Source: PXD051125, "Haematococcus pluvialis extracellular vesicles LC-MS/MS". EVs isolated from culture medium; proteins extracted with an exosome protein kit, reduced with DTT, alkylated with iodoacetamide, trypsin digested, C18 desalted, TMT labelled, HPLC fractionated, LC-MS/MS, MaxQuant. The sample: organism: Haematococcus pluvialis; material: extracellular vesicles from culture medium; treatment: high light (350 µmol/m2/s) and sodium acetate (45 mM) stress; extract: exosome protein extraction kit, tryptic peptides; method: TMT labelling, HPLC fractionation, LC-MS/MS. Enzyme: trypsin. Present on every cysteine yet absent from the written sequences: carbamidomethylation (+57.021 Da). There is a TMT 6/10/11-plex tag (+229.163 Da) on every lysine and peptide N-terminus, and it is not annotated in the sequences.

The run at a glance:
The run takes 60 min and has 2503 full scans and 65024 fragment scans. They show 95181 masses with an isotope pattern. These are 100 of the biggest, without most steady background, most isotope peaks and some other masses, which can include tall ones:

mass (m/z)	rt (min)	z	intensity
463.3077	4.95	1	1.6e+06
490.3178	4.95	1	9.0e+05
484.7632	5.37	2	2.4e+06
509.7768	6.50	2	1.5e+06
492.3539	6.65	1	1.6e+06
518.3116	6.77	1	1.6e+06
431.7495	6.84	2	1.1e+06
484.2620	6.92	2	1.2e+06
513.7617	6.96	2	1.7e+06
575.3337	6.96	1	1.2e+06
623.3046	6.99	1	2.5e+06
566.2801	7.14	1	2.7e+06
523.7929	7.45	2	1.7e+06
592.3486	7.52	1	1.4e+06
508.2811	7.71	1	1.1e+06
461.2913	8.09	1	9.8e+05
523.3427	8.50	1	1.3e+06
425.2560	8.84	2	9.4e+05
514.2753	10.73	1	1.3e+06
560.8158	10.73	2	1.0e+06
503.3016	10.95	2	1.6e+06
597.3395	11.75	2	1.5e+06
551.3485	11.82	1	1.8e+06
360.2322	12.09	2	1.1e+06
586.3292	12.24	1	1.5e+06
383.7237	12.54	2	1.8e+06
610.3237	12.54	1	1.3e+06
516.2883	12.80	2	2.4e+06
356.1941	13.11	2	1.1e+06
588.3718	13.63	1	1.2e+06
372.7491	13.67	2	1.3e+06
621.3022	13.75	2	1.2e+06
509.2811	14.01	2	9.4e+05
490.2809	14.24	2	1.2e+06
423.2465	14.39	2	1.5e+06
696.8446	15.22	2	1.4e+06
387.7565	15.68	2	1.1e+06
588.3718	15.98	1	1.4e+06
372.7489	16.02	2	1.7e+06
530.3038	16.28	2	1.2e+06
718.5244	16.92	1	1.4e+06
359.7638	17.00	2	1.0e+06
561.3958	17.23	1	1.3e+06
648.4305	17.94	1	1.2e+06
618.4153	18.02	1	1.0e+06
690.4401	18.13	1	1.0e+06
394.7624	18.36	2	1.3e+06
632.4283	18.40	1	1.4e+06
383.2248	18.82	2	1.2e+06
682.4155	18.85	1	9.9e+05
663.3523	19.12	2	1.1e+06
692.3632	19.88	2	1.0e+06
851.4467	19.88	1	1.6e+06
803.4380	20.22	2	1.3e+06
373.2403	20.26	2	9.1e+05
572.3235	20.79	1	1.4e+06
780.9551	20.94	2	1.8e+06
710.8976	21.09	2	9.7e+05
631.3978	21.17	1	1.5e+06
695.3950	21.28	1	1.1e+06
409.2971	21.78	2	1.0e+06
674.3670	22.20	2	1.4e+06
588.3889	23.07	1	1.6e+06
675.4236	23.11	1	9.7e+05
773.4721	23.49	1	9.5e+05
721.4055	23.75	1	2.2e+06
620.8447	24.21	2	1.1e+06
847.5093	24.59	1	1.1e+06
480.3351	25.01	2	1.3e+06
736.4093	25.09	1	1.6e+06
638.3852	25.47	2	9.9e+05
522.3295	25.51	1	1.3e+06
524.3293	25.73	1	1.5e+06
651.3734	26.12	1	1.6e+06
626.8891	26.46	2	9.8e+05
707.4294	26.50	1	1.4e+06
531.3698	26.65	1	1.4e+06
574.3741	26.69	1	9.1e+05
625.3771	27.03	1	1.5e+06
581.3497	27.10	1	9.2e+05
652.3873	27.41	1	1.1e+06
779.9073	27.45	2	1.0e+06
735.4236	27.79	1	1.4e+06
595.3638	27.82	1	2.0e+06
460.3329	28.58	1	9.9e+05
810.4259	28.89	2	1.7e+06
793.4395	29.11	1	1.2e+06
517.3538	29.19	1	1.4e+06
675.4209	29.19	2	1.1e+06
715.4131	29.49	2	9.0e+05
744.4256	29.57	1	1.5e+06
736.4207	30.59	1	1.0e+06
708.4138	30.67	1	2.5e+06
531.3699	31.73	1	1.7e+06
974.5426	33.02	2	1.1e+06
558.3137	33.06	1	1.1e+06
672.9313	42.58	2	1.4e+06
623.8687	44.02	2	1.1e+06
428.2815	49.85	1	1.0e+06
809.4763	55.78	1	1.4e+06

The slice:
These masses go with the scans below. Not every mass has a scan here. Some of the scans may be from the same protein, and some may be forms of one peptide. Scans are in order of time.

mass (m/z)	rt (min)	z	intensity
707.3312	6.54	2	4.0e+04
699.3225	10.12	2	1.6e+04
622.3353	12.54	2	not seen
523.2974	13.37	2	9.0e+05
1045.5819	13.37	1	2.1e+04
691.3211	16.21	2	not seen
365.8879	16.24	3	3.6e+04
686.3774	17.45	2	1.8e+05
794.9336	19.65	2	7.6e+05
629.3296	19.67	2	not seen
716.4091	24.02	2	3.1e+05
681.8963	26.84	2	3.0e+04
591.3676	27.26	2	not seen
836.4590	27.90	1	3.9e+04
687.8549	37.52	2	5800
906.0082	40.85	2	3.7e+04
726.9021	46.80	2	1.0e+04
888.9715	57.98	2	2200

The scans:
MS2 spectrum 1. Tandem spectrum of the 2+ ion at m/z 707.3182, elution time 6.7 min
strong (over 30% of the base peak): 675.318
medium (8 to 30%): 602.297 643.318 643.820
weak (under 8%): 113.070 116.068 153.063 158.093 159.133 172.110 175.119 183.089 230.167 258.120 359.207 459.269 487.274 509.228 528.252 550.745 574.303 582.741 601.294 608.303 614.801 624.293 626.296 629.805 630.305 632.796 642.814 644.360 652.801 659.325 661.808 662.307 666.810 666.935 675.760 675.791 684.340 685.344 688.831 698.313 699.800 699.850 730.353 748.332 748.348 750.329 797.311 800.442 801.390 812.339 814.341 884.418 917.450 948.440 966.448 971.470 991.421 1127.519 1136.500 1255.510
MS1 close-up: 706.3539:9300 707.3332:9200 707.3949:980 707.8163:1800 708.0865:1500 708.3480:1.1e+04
Likeliest peptide: EQDGAAM(+15.99)SM(+15.99)GR (90%)
From: formate C-acetyltransferase (HaLaN_22020, A0A699ZSW7, Haematococcus lacustris)
Labelled peaks: [(175.119, "y1"), (812.339, "y8"), (359.207, "b1"), (487.274, "b2"), (602.297, "b3"), (659.325, "b4"), (730.353, "b5"), (801.390, "b6"), (948.440, "b7"), (158.093, "y1-NH3"), (991.421, "y10-CH4SO"), (459.269, "a2"), (574.303, "a3"), (675.318, "p-CH4SO(2+)"), (698.313, "p-H2O(2+)")]

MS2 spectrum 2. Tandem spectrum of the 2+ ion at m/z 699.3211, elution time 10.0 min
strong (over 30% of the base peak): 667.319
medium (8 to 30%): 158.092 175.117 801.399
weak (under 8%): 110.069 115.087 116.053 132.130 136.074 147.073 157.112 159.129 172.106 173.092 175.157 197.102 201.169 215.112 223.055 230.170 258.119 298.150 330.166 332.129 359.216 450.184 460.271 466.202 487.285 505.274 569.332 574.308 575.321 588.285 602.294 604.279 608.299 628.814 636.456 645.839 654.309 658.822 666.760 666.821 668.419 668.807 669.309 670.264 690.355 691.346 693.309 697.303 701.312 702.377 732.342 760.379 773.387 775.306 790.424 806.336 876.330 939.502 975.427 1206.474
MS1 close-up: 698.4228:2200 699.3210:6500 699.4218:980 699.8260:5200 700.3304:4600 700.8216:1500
Compared with scan 1, the neutral mass is about 15.99 Da lighter. Shared peaks include scan 1's b1, b3, b6 and y1.
Likeliest peptide: EQDGAAMSM(+15.99)GR (80%); EQDGAAM(+15.99)SMGR (20%)
From: formate C-acetyltransferase (HaLaN_22020, A0A699ZSW7, Haematococcus lacustris)
Labelled peaks, assuming the first: [(175.117, "y1"), (466.202, "y4"), (359.216, "b1"), (602.294, "b3"), (801.399, "b6"), (158.092, "y1-NH3"), (215.112, "y2-NH3"), (604.279, "y6-CH4SO"), (732.342, "y8-CH4SO"), (975.427, "y10-CH4SO"), (1206.474, "b10-NH3"), (574.308, "a3"), (667.319, "p-CH4SO(2+)"), (230.170, "tag ion")]

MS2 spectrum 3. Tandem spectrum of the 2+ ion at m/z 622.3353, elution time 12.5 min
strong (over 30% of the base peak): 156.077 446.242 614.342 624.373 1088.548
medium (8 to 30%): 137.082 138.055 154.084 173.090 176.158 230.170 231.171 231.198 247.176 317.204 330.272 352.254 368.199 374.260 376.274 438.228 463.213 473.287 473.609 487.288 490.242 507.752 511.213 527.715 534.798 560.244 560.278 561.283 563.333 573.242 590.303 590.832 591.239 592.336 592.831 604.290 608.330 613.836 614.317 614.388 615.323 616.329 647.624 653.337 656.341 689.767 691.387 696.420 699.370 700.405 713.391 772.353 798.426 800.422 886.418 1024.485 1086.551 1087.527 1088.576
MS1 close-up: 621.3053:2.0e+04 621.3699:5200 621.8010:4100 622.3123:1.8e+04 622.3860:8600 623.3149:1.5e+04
Likeliest peptide: none found

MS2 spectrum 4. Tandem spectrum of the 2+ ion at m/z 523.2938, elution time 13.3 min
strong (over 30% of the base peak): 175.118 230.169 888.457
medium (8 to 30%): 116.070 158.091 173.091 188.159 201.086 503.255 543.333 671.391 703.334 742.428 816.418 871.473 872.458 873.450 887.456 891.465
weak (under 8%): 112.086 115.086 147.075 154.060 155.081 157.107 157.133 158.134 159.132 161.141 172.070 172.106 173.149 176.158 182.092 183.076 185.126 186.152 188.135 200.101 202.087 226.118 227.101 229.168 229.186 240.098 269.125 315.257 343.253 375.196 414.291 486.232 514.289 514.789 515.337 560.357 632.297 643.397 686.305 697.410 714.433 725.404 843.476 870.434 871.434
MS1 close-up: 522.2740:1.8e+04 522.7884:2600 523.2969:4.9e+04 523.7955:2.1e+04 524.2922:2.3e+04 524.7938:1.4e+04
Likeliest peptide: LAEQAER (85%)
From: FTT1 1433 protein (HaLaN_17586, A0A699ZE94, Haematococcus lacustris)
Labelled peaks: [(175.118, "y1"), (375.196, "y3"), (503.255, "y4"), (632.297, "y5"), (703.334, "y6"), (343.253, "b1"), (414.291, "b2"), (543.333, "b3"), (671.391, "b4"), (742.428, "b5"), (871.473, "b6"), (157.107, "y1-H2O"), (158.091, "y1-NH3"), (486.232, "y4-NH3"), (686.305, "y6-NH3"), (725.404, "b5-NH3"), (315.257, "a1"), (515.337, "a3"), (643.397, "a4"), (714.433, "a5"), (843.476, "a6"), (514.289, "p-H2O(2+)"), (172.106, "int. QA-CO"), (173.091, "int. AE-CO"), (183.076, "int. AE-H2O"), (200.101, "int. QA"), (201.086, "int. AE"), (112.086, "imm R-NH3"), (230.169, "tag ion"), (202.087, "int. AE iso1"), (514.789, "p-H2O(2+) iso1")]

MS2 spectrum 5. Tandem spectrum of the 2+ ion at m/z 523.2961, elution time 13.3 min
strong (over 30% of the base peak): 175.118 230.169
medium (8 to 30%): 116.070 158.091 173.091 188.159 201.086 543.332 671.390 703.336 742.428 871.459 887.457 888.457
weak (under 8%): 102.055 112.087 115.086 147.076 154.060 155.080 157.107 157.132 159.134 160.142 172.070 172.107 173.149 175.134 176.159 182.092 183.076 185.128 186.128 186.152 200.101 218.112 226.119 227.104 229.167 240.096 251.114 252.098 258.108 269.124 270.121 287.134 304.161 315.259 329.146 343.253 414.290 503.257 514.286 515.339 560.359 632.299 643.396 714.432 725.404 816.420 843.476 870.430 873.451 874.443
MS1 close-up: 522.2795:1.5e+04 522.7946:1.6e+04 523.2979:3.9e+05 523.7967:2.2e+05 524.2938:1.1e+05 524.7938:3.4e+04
The same precursor as scan 4 and at about the same time. Recurring here: scan 4's b2, b3, b4, b5, y1, y4, y5 and y6.
Likeliest peptide: LAEQAER (85%)
From: FTT1 1433 protein (HaLaN_17586, A0A699ZE94, Haematococcus lacustris)
Labelled peaks: [(175.118, "y1"), (304.161, "y2"), (503.257, "y4"), (632.299, "y5"), (703.336, "y6"), (343.253, "b1"), (414.290, "b2"), (543.332, "b3"), (671.390, "b4"), (742.428, "b5"), (157.107, "y1-H2O"), (158.091, "y1-NH3"), (287.134, "y2-NH3"), (725.404, "b5-NH3"), (315.259, "a1"), (515.339, "a3"), (643.396, "a4"), (714.432, "a5"), (514.286, "p-H2O(2+)"), (172.107, "int. QA-CO"), (173.091, "int. AE-CO"), (183.076, "int. AE-H2O"), (200.101, "int. QA"), (201.086, "int. AE"), (240.096, "int. EQ-H2O"), (258.108, "int. EQ"), (329.146, "int. AEQ"), (102.055, "imm E"), (112.087, "imm R-NH3"), (230.169, "tag ion")]

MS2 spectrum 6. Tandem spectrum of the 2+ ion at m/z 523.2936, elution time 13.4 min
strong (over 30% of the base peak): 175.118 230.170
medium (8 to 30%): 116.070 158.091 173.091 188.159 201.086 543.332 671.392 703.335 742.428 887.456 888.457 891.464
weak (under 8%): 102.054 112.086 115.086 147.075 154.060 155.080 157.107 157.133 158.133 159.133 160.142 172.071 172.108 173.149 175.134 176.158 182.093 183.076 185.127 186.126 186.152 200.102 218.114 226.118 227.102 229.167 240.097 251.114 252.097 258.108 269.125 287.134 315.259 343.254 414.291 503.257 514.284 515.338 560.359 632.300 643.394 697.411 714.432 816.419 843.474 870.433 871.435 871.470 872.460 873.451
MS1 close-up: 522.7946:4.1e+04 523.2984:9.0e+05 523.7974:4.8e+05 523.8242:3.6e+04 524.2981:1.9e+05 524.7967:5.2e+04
Same precursor as scan 4 and at about the same time. Recurring here: scan 4's b3, b4, b5, b6, y1, y4, y5 and y6.
Likeliest peptide: LAEQAER (85%)
From: FTT1 1433 protein (HaLaN_17586, A0A699ZE94, Haematococcus lacustris)
Labelled peaks: [(175.118, "y1"), (503.257, "y4"), (632.300, "y5"), (703.335, "y6"), (343.254, "b1"), (414.291, "b2"), (543.332, "b3"), (671.392, "b4"), (742.428, "b5"), (871.470, "b6"), (157.107, "y1-H2O"), (158.091, "y1-NH3"), (287.134, "y2-NH3"), (315.259, "a1"), (515.338, "a3"), (643.394, "a4"), (714.432, "a5"), (843.474, "a6"), (514.284, "p-H2O(2+)"), (172.108, "int. QA-CO"), (173.091, "int. AE-CO"), (183.076, "int. AE-H2O"), (200.102, "int. QA"), (201.086, "int. AE"), (240.097, "int. EQ-H2O"), (258.108, "int. EQ"), (102.054, "imm E"), (112.086, "imm R-NH3"), (230.170, "tag ion")]

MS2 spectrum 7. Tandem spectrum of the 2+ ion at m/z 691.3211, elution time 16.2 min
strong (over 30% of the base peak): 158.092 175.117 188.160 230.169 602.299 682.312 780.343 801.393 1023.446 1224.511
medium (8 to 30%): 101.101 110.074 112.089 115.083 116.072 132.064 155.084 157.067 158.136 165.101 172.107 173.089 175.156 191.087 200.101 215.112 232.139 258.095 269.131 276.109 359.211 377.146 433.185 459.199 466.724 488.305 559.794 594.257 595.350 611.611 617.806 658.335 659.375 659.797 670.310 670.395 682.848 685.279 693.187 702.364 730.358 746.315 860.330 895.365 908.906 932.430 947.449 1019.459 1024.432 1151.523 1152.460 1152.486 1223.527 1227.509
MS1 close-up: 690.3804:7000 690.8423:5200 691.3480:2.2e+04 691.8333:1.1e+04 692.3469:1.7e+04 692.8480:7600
Compared with scan 1, this peptide measures about 31.99 Da lighter. Shared peaks include scan 1's b1, b3, b5, b6 and y1. Shifted by that mass: that scan's y8 to 780.343.
Likeliest peptide: EQDGAAMSMGR (99%)
From: formate C-acetyltransferase (HaLaN_22020, A0A699ZSW7, Haematococcus lacustris)
Labelled peaks: [(175.117, "y1"), (232.139, "y2"), (780.343, "y8"), (895.365, "y9"), (1023.446, "y10"), (359.211, "b1"), (602.299, "b3"), (730.358, "b5"), (801.393, "b6"), (932.430, "b7"), (1019.459, "b8"), (158.092, "y1-NH3"), (215.112, "y2-NH3"), (433.185, "y4-NH3"), (682.312, "p-H2O(2+)"), (200.101, "int. GAA"), (230.169, "tag ion")]

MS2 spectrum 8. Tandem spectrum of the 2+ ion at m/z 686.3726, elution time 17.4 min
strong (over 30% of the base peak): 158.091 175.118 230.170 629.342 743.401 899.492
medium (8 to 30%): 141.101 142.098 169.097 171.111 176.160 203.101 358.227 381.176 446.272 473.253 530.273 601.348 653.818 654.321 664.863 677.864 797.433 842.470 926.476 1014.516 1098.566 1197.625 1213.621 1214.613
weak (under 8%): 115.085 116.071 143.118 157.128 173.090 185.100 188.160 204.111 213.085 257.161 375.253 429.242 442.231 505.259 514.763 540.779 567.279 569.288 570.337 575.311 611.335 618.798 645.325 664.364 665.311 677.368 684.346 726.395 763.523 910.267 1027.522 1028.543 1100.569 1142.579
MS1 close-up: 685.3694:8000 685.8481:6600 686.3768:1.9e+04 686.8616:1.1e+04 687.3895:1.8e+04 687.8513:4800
Likeliest peptide: QDGVPAETAVR (99%)
From: TPR_REGION domain-containing protein (HaLaN_17359, A0A699ZC45, Haematococcus lacustris)
Labelled peaks: [(175.118, "y1"), (446.272, "y4"), (575.311, "y5"), (743.401, "y7"), (842.470, "y8"), (899.492, "y9"), (1014.516, "y10"), (358.227, "b1"), (473.253, "b2"), (530.273, "b3"), (629.342, "b4"), (726.395, "b5"), (797.433, "b6"), (926.476, "b7"), (1027.522, "b8"), (1098.566, "b9"), (1197.625, "b10"), (158.091, "y1-NH3"), (257.161, "y2-NH3"), (429.242, "y4-NH3"), (611.335, "b4-H2O"), (601.348, "a4"), (677.368, "p-H2O(2+)"), (677.864, "p-NH3(2+)"), (141.101, "int. PA-CO"), (143.118, "int. AV-CO"), (169.097, "int. PA"), (171.111, "int. AV"), (173.090, "int. TA"), (569.288, "int. PAETAV"), (230.170, "tag ion")]

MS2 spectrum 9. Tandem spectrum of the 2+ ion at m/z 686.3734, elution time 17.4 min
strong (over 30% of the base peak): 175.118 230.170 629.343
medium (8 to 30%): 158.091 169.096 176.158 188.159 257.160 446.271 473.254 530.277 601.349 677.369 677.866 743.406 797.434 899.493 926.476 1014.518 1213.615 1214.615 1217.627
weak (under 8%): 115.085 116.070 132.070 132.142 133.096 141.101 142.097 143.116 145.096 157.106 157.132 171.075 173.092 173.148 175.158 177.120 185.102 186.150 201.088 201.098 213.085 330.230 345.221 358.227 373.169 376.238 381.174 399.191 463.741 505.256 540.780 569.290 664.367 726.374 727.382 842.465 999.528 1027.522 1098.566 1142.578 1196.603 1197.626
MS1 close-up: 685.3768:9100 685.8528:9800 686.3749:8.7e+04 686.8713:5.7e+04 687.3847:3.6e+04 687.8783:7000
The same precursor as scan 8 and at about the same time. Recurring here: that scan's b9, b10, y1, y4, y7, y8, y9 and y10.
Likeliest peptide: QDGVPAETAVR (99%)
From: TPR_REGION domain-containing protein (HaLaN_17359, A0A699ZC45, Haematococcus lacustris)
Labelled peaks: [(175.118, "y1"), (345.221, "y3"), (446.271, "y4"), (743.406, "y7"), (842.465, "y8"), (899.493, "y9"), (1014.518, "y10"), (358.227, "b1"), (473.254, "b2"), (530.277, "b3"), (629.343, "b4"), (797.434, "b6"), (926.476, "b7"), (1027.522, "b8"), (1098.566, "b9"), (1197.626, "b10"), (157.106, "y1-H2O"), (158.091, "y1-NH3"), (257.160, "y2-NH3"), (726.374, "y7-NH3"), (330.230, "a1"), (601.349, "a4"), (999.528, "a8"), (677.369, "p-H2O(2+)"), (677.866, "p-NH3(2+)"), (141.101, "int. PA-CO"), (145.096, "int. TA-CO"), (169.096, "int. PA"), (173.092, "int. TA"), (201.088, "int. AE"), (373.169, "int. AETA"), (569.290, "int. PAETAV"), (230.170, "tag ion")]

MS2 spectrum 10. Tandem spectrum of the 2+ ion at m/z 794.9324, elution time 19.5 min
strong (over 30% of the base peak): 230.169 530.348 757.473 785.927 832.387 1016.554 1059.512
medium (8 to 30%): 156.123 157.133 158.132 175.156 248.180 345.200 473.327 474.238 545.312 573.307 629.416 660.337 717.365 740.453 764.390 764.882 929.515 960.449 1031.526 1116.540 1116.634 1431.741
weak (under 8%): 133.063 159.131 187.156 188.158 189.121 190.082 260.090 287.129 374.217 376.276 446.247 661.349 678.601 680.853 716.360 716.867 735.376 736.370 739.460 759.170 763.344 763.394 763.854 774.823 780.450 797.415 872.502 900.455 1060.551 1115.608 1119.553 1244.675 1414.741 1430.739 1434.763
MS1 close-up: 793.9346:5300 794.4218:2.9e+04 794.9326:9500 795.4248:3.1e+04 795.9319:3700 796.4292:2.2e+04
Likeliest peptide: DEVSGDQVGPK (99%)
From: formate C-acetyltransferase (HaLaN_22020, A0A699ZSW7, Haematococcus lacustris)
Labelled peaks: [(376.276, "y1"), (473.327, "y2"), (530.348, "y3"), (629.416, "y4"), (757.473, "y5"), (872.502, "y6"), (929.515, "y7"), (1016.554, "y8"), (1115.608, "y9"), (1244.675, "y10"), (345.200, "b1"), (474.238, "b2"), (573.307, "b3"), (660.337, "b4"), (717.365, "b5"), (832.387, "b6"), (960.449, "b7"), (1059.512, "b8"), (1116.540, "b9"), (740.453, "y5-NH3"), (446.247, "a2"), (545.312, "a3"), (785.927, "p-H2O(2+)"), (230.169, "tag ion")]

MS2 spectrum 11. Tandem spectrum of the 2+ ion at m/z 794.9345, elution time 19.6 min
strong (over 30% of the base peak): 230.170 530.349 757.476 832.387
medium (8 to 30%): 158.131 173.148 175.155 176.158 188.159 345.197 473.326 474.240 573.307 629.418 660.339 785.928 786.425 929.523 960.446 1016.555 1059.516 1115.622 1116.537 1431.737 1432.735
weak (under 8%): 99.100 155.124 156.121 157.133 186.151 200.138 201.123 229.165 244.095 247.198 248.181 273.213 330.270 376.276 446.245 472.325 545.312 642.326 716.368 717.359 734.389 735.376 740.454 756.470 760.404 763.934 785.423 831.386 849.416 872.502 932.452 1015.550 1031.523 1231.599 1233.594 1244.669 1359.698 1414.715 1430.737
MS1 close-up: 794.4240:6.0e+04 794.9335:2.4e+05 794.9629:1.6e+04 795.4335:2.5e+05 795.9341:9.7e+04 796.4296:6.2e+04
Same precursor as scan 10 and at about the same time. The peaks in common include that scan's y3, y4, y5, y6, y7, y8, y9 and y10.
Likeliest peptide: DEVSGDQVGPK (99%)
From: formate C-acetyltransferase (HaLaN_22020, A0A699ZSW7, Haematococcus lacustris)
Labelled peaks: [(376.276, "y1"), (473.326, "y2"), (530.349, "y3"), (629.418, "y4"), (757.476, "y5"), (872.502, "y6"), (929.523, "y7"), (1016.555, "y8"), (1115.622, "y9"), (1244.669, "y10"), (345.197, "b1"), (474.240, "b2"), (573.307, "b3"), (660.339, "b4"), (717.359, "b5"), (832.387, "b6"), (960.446, "b7"), (1059.516, "b8"), (1116.537, "b9"), (740.454, "y5-NH3"), (642.326, "b4-H2O"), (446.245, "a2"), (545.312, "a3"), (932.452, "a7"), (1031.523, "a8"), (785.928, "p-H2O(2+)"), (786.425, "p-NH3(2+)"), (230.170, "tag ion")]

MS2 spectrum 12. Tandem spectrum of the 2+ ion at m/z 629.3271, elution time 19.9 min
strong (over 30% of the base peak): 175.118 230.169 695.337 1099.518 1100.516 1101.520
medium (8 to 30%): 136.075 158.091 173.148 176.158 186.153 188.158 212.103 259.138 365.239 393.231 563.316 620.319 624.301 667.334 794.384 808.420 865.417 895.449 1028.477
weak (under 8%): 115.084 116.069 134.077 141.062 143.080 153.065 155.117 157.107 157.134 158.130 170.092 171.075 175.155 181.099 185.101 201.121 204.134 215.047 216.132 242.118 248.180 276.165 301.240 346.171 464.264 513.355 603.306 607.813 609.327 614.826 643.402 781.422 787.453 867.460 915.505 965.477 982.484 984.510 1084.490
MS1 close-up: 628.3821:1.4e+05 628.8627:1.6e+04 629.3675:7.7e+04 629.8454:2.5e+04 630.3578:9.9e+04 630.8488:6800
Likeliest peptide: YACALSSTR (99%)
From: SET domain-containing protein (HaLaN_12059, A0A699YZU2, Haematococcus lacustris)
Labelled peaks: [(175.118, "y1"), (276.165, "y2"), (563.316, "y5"), (794.384, "y7"), (865.417, "y8"), (393.231, "b1"), (464.264, "b2"), (624.301, "b3"), (695.337, "b4"), (808.420, "b5"), (895.449, "b6"), (982.484, "b7"), (157.107, "y1-H2O"), (158.091, "y1-NH3"), (259.138, "y2-NH3"), (346.171, "y3-NH3"), (365.239, "a1"), (867.460, "a6"), (620.319, "p-H2O(2+)"), (201.121, "int. LS"), (136.075, "imm Y"), (230.169, "tag ion")]

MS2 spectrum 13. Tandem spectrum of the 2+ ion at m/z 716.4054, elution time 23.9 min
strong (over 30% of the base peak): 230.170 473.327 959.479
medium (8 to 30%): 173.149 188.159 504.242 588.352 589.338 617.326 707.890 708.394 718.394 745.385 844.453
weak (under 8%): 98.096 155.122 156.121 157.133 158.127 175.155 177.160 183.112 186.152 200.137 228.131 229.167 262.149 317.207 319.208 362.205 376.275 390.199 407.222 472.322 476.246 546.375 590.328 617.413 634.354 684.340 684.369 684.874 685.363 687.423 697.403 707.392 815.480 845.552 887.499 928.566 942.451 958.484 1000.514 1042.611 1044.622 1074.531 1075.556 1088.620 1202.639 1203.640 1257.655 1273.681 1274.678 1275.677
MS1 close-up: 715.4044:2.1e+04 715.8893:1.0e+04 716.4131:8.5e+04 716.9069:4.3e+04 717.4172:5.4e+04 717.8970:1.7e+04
Likeliest peptide: CNIQVDPK (99%)
From: Mitochondrial phosphate carrier 1 (HaLaN_13571, A0A699Z642, Haematococcus lacustris)
Labelled peaks: [(376.275, "y1"), (473.327, "y2"), (588.352, "y3"), (687.423, "y4"), (815.480, "y5"), (928.566, "y6"), (1042.611, "y7"), (390.199, "b1"), (504.242, "b2"), (617.326, "b3"), (745.385, "b4"), (844.453, "b5"), (959.479, "b6"), (942.451, "b6-NH3"), (362.205, "a1"), (476.246, "a2"), (707.392, "p-H2O(2+)"), (707.890, "p-NH3(2+)"), (200.137, "int. NI-CO"), (228.131, "int. NI"), (230.170, "tag ion"), (708.394, "p-NH3(2+) iso1")]

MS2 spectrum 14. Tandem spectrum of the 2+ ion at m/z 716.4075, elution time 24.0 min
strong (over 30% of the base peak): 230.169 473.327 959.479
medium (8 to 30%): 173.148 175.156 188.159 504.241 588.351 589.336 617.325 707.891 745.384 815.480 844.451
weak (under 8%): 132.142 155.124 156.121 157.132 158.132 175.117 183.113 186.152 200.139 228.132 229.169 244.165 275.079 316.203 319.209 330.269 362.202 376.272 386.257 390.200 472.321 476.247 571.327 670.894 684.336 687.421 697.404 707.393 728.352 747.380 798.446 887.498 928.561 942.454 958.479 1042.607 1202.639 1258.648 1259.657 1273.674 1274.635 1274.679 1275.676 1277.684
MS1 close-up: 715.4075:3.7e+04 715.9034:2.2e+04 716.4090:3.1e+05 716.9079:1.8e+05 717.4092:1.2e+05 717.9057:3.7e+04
Same precursor as scan 13 and at about the same time. Shared peaks include that scan's b6, y1, y2, y3, y4, y5, y6 and y7.
Likeliest peptide: CNIQVDPK (99%)
From: Mitochondrial phosphate carrier 1 (HaLaN_13571, A0A699Z642, Haematococcus lacustris)
Labelled peaks: [(376.272, "y1"), (473.327, "y2"), (588.351, "y3"), (687.421, "y4"), (815.480, "y5"), (928.561, "y6"), (1042.607, "y7"), (390.200, "b1"), (504.241, "b2"), (617.325, "b3"), (745.384, "b4"), (844.451, "b5"), (959.479, "b6"), (571.327, "y3-NH3"), (798.446, "y5-NH3"), (728.352, "b4-NH3"), (942.454, "b6-NH3"), (362.202, "a1"), (476.247, "a2"), (589.336, "a3"), (707.393, "p-H2O(2+)"), (707.891, "p-NH3(2+)"), (200.139, "int. NI-CO"), (228.132, "int. NI"), (230.169, "tag ion")]

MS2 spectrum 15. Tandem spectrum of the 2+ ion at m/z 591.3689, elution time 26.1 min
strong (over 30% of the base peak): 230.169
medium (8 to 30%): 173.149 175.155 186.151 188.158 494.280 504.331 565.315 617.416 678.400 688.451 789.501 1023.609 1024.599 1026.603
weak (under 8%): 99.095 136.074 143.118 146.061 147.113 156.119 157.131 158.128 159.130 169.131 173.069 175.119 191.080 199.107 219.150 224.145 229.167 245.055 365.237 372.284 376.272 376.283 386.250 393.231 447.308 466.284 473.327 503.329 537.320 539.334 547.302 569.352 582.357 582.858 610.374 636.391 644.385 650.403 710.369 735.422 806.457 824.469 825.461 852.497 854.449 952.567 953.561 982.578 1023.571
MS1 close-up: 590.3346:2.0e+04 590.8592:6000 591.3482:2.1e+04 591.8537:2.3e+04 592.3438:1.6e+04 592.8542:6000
Likeliest peptide: YTALGAK (99%)
From: AAA domain-containing protein (HaLaN_00471, A0A699YFX5, Haematococcus lacustris)
Labelled peaks: [(376.272, "y1"), (447.308, "y2"), (504.331, "y3"), (617.416, "y4"), (688.451, "y5"), (789.501, "y6"), (393.231, "b1"), (494.280, "b2"), (565.315, "b3"), (678.400, "b4"), (735.422, "b5"), (806.457, "b6"), (386.250, "y6-H2O(2+)"), (547.302, "b3-H2O"), (365.237, "a1"), (466.284, "a2"), (537.320, "a3"), (650.403, "a4"), (582.357, "p-H2O(2+)"), (582.858, "p-NH3(2+)"), (136.074, "imm Y"), (230.169, "tag ion")]

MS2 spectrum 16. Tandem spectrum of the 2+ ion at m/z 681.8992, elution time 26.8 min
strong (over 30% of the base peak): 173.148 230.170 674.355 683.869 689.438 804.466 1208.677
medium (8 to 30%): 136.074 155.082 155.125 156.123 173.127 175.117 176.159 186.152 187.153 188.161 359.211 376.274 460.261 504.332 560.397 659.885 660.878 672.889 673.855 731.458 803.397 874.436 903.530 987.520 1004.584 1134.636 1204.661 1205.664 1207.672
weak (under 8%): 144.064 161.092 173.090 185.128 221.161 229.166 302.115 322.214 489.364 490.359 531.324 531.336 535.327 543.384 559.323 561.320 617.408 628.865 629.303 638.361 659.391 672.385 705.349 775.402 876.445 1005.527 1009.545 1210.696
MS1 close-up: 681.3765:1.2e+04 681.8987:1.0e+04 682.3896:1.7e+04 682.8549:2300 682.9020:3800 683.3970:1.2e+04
Likeliest peptide: Q(+0.98)TVDEALK (99%)
From: Maltose/maltodextrin-binding periplasmic protein (malE, P0AEX9, Escherichia coli)
Labelled peaks: [(376.274, "y1"), (489.364, "y2"), (560.397, "y3"), (689.438, "y4"), (804.466, "y5"), (903.530, "y6"), (1004.584, "y7"), (359.211, "b1"), (460.261, "b2"), (559.323, "b3"), (674.355, "b4"), (803.397, "b5"), (874.436, "b6"), (987.520, "b7"), (531.336, "a3"), (775.402, "a5"), (672.889, "p-H2O(2+)"), (230.170, "tag ion")]

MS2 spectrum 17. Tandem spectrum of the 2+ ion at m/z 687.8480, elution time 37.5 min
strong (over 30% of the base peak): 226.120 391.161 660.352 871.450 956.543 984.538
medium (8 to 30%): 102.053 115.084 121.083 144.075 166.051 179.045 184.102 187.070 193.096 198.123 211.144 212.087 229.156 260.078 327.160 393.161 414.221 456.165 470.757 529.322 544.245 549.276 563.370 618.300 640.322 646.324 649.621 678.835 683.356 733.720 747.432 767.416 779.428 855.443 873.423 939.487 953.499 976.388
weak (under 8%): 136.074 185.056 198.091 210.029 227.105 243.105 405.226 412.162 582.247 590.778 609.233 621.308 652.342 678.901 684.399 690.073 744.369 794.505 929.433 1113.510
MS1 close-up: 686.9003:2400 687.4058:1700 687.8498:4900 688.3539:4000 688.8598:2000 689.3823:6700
Likeliest peptide: GEIMPNIPQM(+15.99) (95%)
From: Maltose/maltodextrin-binding periplasmic protein (malE, P0AEX9, Escherichia coli)
Labelled peaks: [(166.051, "y1"), (391.161, "y3"), (618.300, "y5"), (529.322, "b3"), (660.352, "b4"), (871.450, "b6"), (984.538, "b7"), (956.543, "a7"), (678.835, "p-H2O(2+)"), (102.053, "imm E")]

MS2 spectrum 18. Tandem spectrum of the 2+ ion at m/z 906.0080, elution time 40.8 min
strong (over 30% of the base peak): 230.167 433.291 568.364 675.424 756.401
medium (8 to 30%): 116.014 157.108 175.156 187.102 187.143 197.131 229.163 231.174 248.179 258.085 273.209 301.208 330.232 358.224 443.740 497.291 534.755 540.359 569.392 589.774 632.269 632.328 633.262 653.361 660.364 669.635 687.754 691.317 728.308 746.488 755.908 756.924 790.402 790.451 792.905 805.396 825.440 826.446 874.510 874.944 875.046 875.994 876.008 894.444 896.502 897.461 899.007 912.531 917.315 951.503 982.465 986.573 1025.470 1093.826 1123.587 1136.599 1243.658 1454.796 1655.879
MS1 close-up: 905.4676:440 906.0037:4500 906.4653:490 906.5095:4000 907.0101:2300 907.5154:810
Likeliest peptide: AGPLPCPVDLEGK (99%)
From: isoleucine--tRNA ligase (HaLaN_08869, A0A699Z251, Haematococcus lacustris)
Labelled peaks: [(433.291, "y2"), (675.424, "y4"), (790.451, "y5"), (986.573, "y7"), (1243.658, "y9"), (755.908, "y12(2+)"), (301.208, "b1"), (358.224, "b2"), (568.364, "b4"), (825.440, "b6"), (1136.599, "b9"), (273.209, "a1"), (330.232, "a2")]

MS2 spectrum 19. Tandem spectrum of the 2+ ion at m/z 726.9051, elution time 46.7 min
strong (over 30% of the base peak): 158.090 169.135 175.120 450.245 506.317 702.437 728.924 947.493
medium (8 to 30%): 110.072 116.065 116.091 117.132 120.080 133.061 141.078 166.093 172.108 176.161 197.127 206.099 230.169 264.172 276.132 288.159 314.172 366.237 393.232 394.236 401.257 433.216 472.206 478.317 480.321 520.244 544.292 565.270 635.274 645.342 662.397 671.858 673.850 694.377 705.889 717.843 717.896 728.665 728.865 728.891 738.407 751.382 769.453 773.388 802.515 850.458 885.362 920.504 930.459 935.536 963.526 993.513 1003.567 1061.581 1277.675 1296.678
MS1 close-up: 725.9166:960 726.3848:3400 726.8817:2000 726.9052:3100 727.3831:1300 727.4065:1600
Likeliest peptide: YLPVVSDFAGR (99%)
From: isoleucine--tRNA ligase (HaLaN_08869, A0A699Z251, Haematococcus lacustris)
Labelled peaks: [(175.120, "y1"), (450.245, "y4"), (565.270, "y5"), (751.382, "y7"), (947.493, "y9"), (393.232, "b1"), (506.317, "b2"), (702.437, "b4"), (1003.567, "b7"), (158.090, "y1-NH3"), (433.216, "y4-NH3"), (635.274, "y6-NH3"), (930.459, "y9-NH3"), (478.317, "a2"), (717.896, "p-H2O(2+)"), (169.135, "int. PV-CO"), (197.127, "int. PV"), (276.132, "int. FAG"), (120.080, "imm F"), (230.169, "tag ion")]

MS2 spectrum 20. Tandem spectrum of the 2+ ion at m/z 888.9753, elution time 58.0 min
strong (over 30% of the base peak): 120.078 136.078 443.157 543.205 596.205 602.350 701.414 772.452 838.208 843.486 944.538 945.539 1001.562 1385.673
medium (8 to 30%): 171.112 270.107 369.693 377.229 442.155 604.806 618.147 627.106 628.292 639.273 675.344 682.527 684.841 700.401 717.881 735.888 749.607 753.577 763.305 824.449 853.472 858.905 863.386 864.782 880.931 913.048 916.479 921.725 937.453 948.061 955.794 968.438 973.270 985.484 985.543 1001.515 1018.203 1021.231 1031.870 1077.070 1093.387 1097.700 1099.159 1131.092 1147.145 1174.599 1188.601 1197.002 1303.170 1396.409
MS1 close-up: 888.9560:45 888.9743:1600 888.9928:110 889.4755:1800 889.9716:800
Likeliest peptide: FPQVAATGDGPDIIF (99%)
From: Maltose/maltodextrin-binding periplasmic protein (malE, P0AEX9, Escherichia coli)
Labelled peaks: [(602.350, "b3"), (701.414, "b4"), (772.452, "b5"), (843.486, "b6"), (944.538, "b7"), (1001.562, "b8"), (1385.673, "b12"), (270.107, "int. DGP"), (120.078, "imm F")]

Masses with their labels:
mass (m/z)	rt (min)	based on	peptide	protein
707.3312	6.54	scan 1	EQDGAAM(+15.99)SM(+15.99)GR	formate C-acetyltransferase (A0A699ZSW7)
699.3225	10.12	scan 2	EQDGAAMSM(+15.99)GR (site uncertain)	formate C-acetyltransferase (A0A699ZSW7)
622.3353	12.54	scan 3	unknown	-
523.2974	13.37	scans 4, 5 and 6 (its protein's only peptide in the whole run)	LAEQAER	FTT1 1433 protein (A0A699ZE94) (rests on one peptide)
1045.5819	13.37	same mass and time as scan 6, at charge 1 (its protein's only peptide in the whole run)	LAEQAER	FTT1 1433 protein (A0A699ZE94) (rests on one peptide)
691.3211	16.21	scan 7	EQDGAAMSMGR	formate C-acetyltransferase (A0A699ZSW7)
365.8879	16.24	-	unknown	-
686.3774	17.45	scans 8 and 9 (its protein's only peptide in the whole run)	QDGVPAETAVR	TPR_REGION domain-containing protein (A0A699ZC45) (rests on one peptide)
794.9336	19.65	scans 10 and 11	DEVSGDQVGPK	formate C-acetyltransferase (A0A699ZSW7)
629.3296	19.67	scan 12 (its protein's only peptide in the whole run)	YACALSSTR	SET domain-containing protein (A0A699YZU2) (rests on one peptide)
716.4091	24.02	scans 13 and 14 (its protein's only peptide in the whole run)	CNIQVDPK	Mitochondrial phosphate carrier 1 (A0A699Z642) (rests on one peptide)
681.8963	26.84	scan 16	Q(+0.98)TVDEALK	malE
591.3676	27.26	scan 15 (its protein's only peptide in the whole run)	YTALGAK	AAA domain-containing protein (A0A699YFX5) (rests on one peptide)
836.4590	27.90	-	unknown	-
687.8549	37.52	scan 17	GEIMPNIPQM(+15.99)	malE
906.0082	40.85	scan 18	AGPLPCPVDLEGK	isoleucine--tRNA ligase (A0A699Z251)
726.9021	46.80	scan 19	YLPVVSDFAGR	isoleucine--tRNA ligase (A0A699Z251)
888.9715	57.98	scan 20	FPQVAATGDGPDIIF	malE

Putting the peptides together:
- Scans 1, 2, 7, 10 and 11: 2 peptides of formate C-acetyltransferase (HaLaN_22020, A0A699ZSW7, Haematococcus lacustris). These scans cover residues 82-92 and 261-271 of its 559 residues.
- Scans 16, 17 and 20: 3 peptides of Maltose/maltodextrin-binding periplasmic protein (malE, P0AEX9, Escherichia coli). These scans cover residues 73-87, 353-362 and 381-388 of its 396 residues.
- Scans 18 and 19: 2 peptides of isoleucine--tRNA ligase (HaLaN_08869, A0A699Z251, Haematococcus lacustris). These scans cover residues 460-483 of its 511 residues.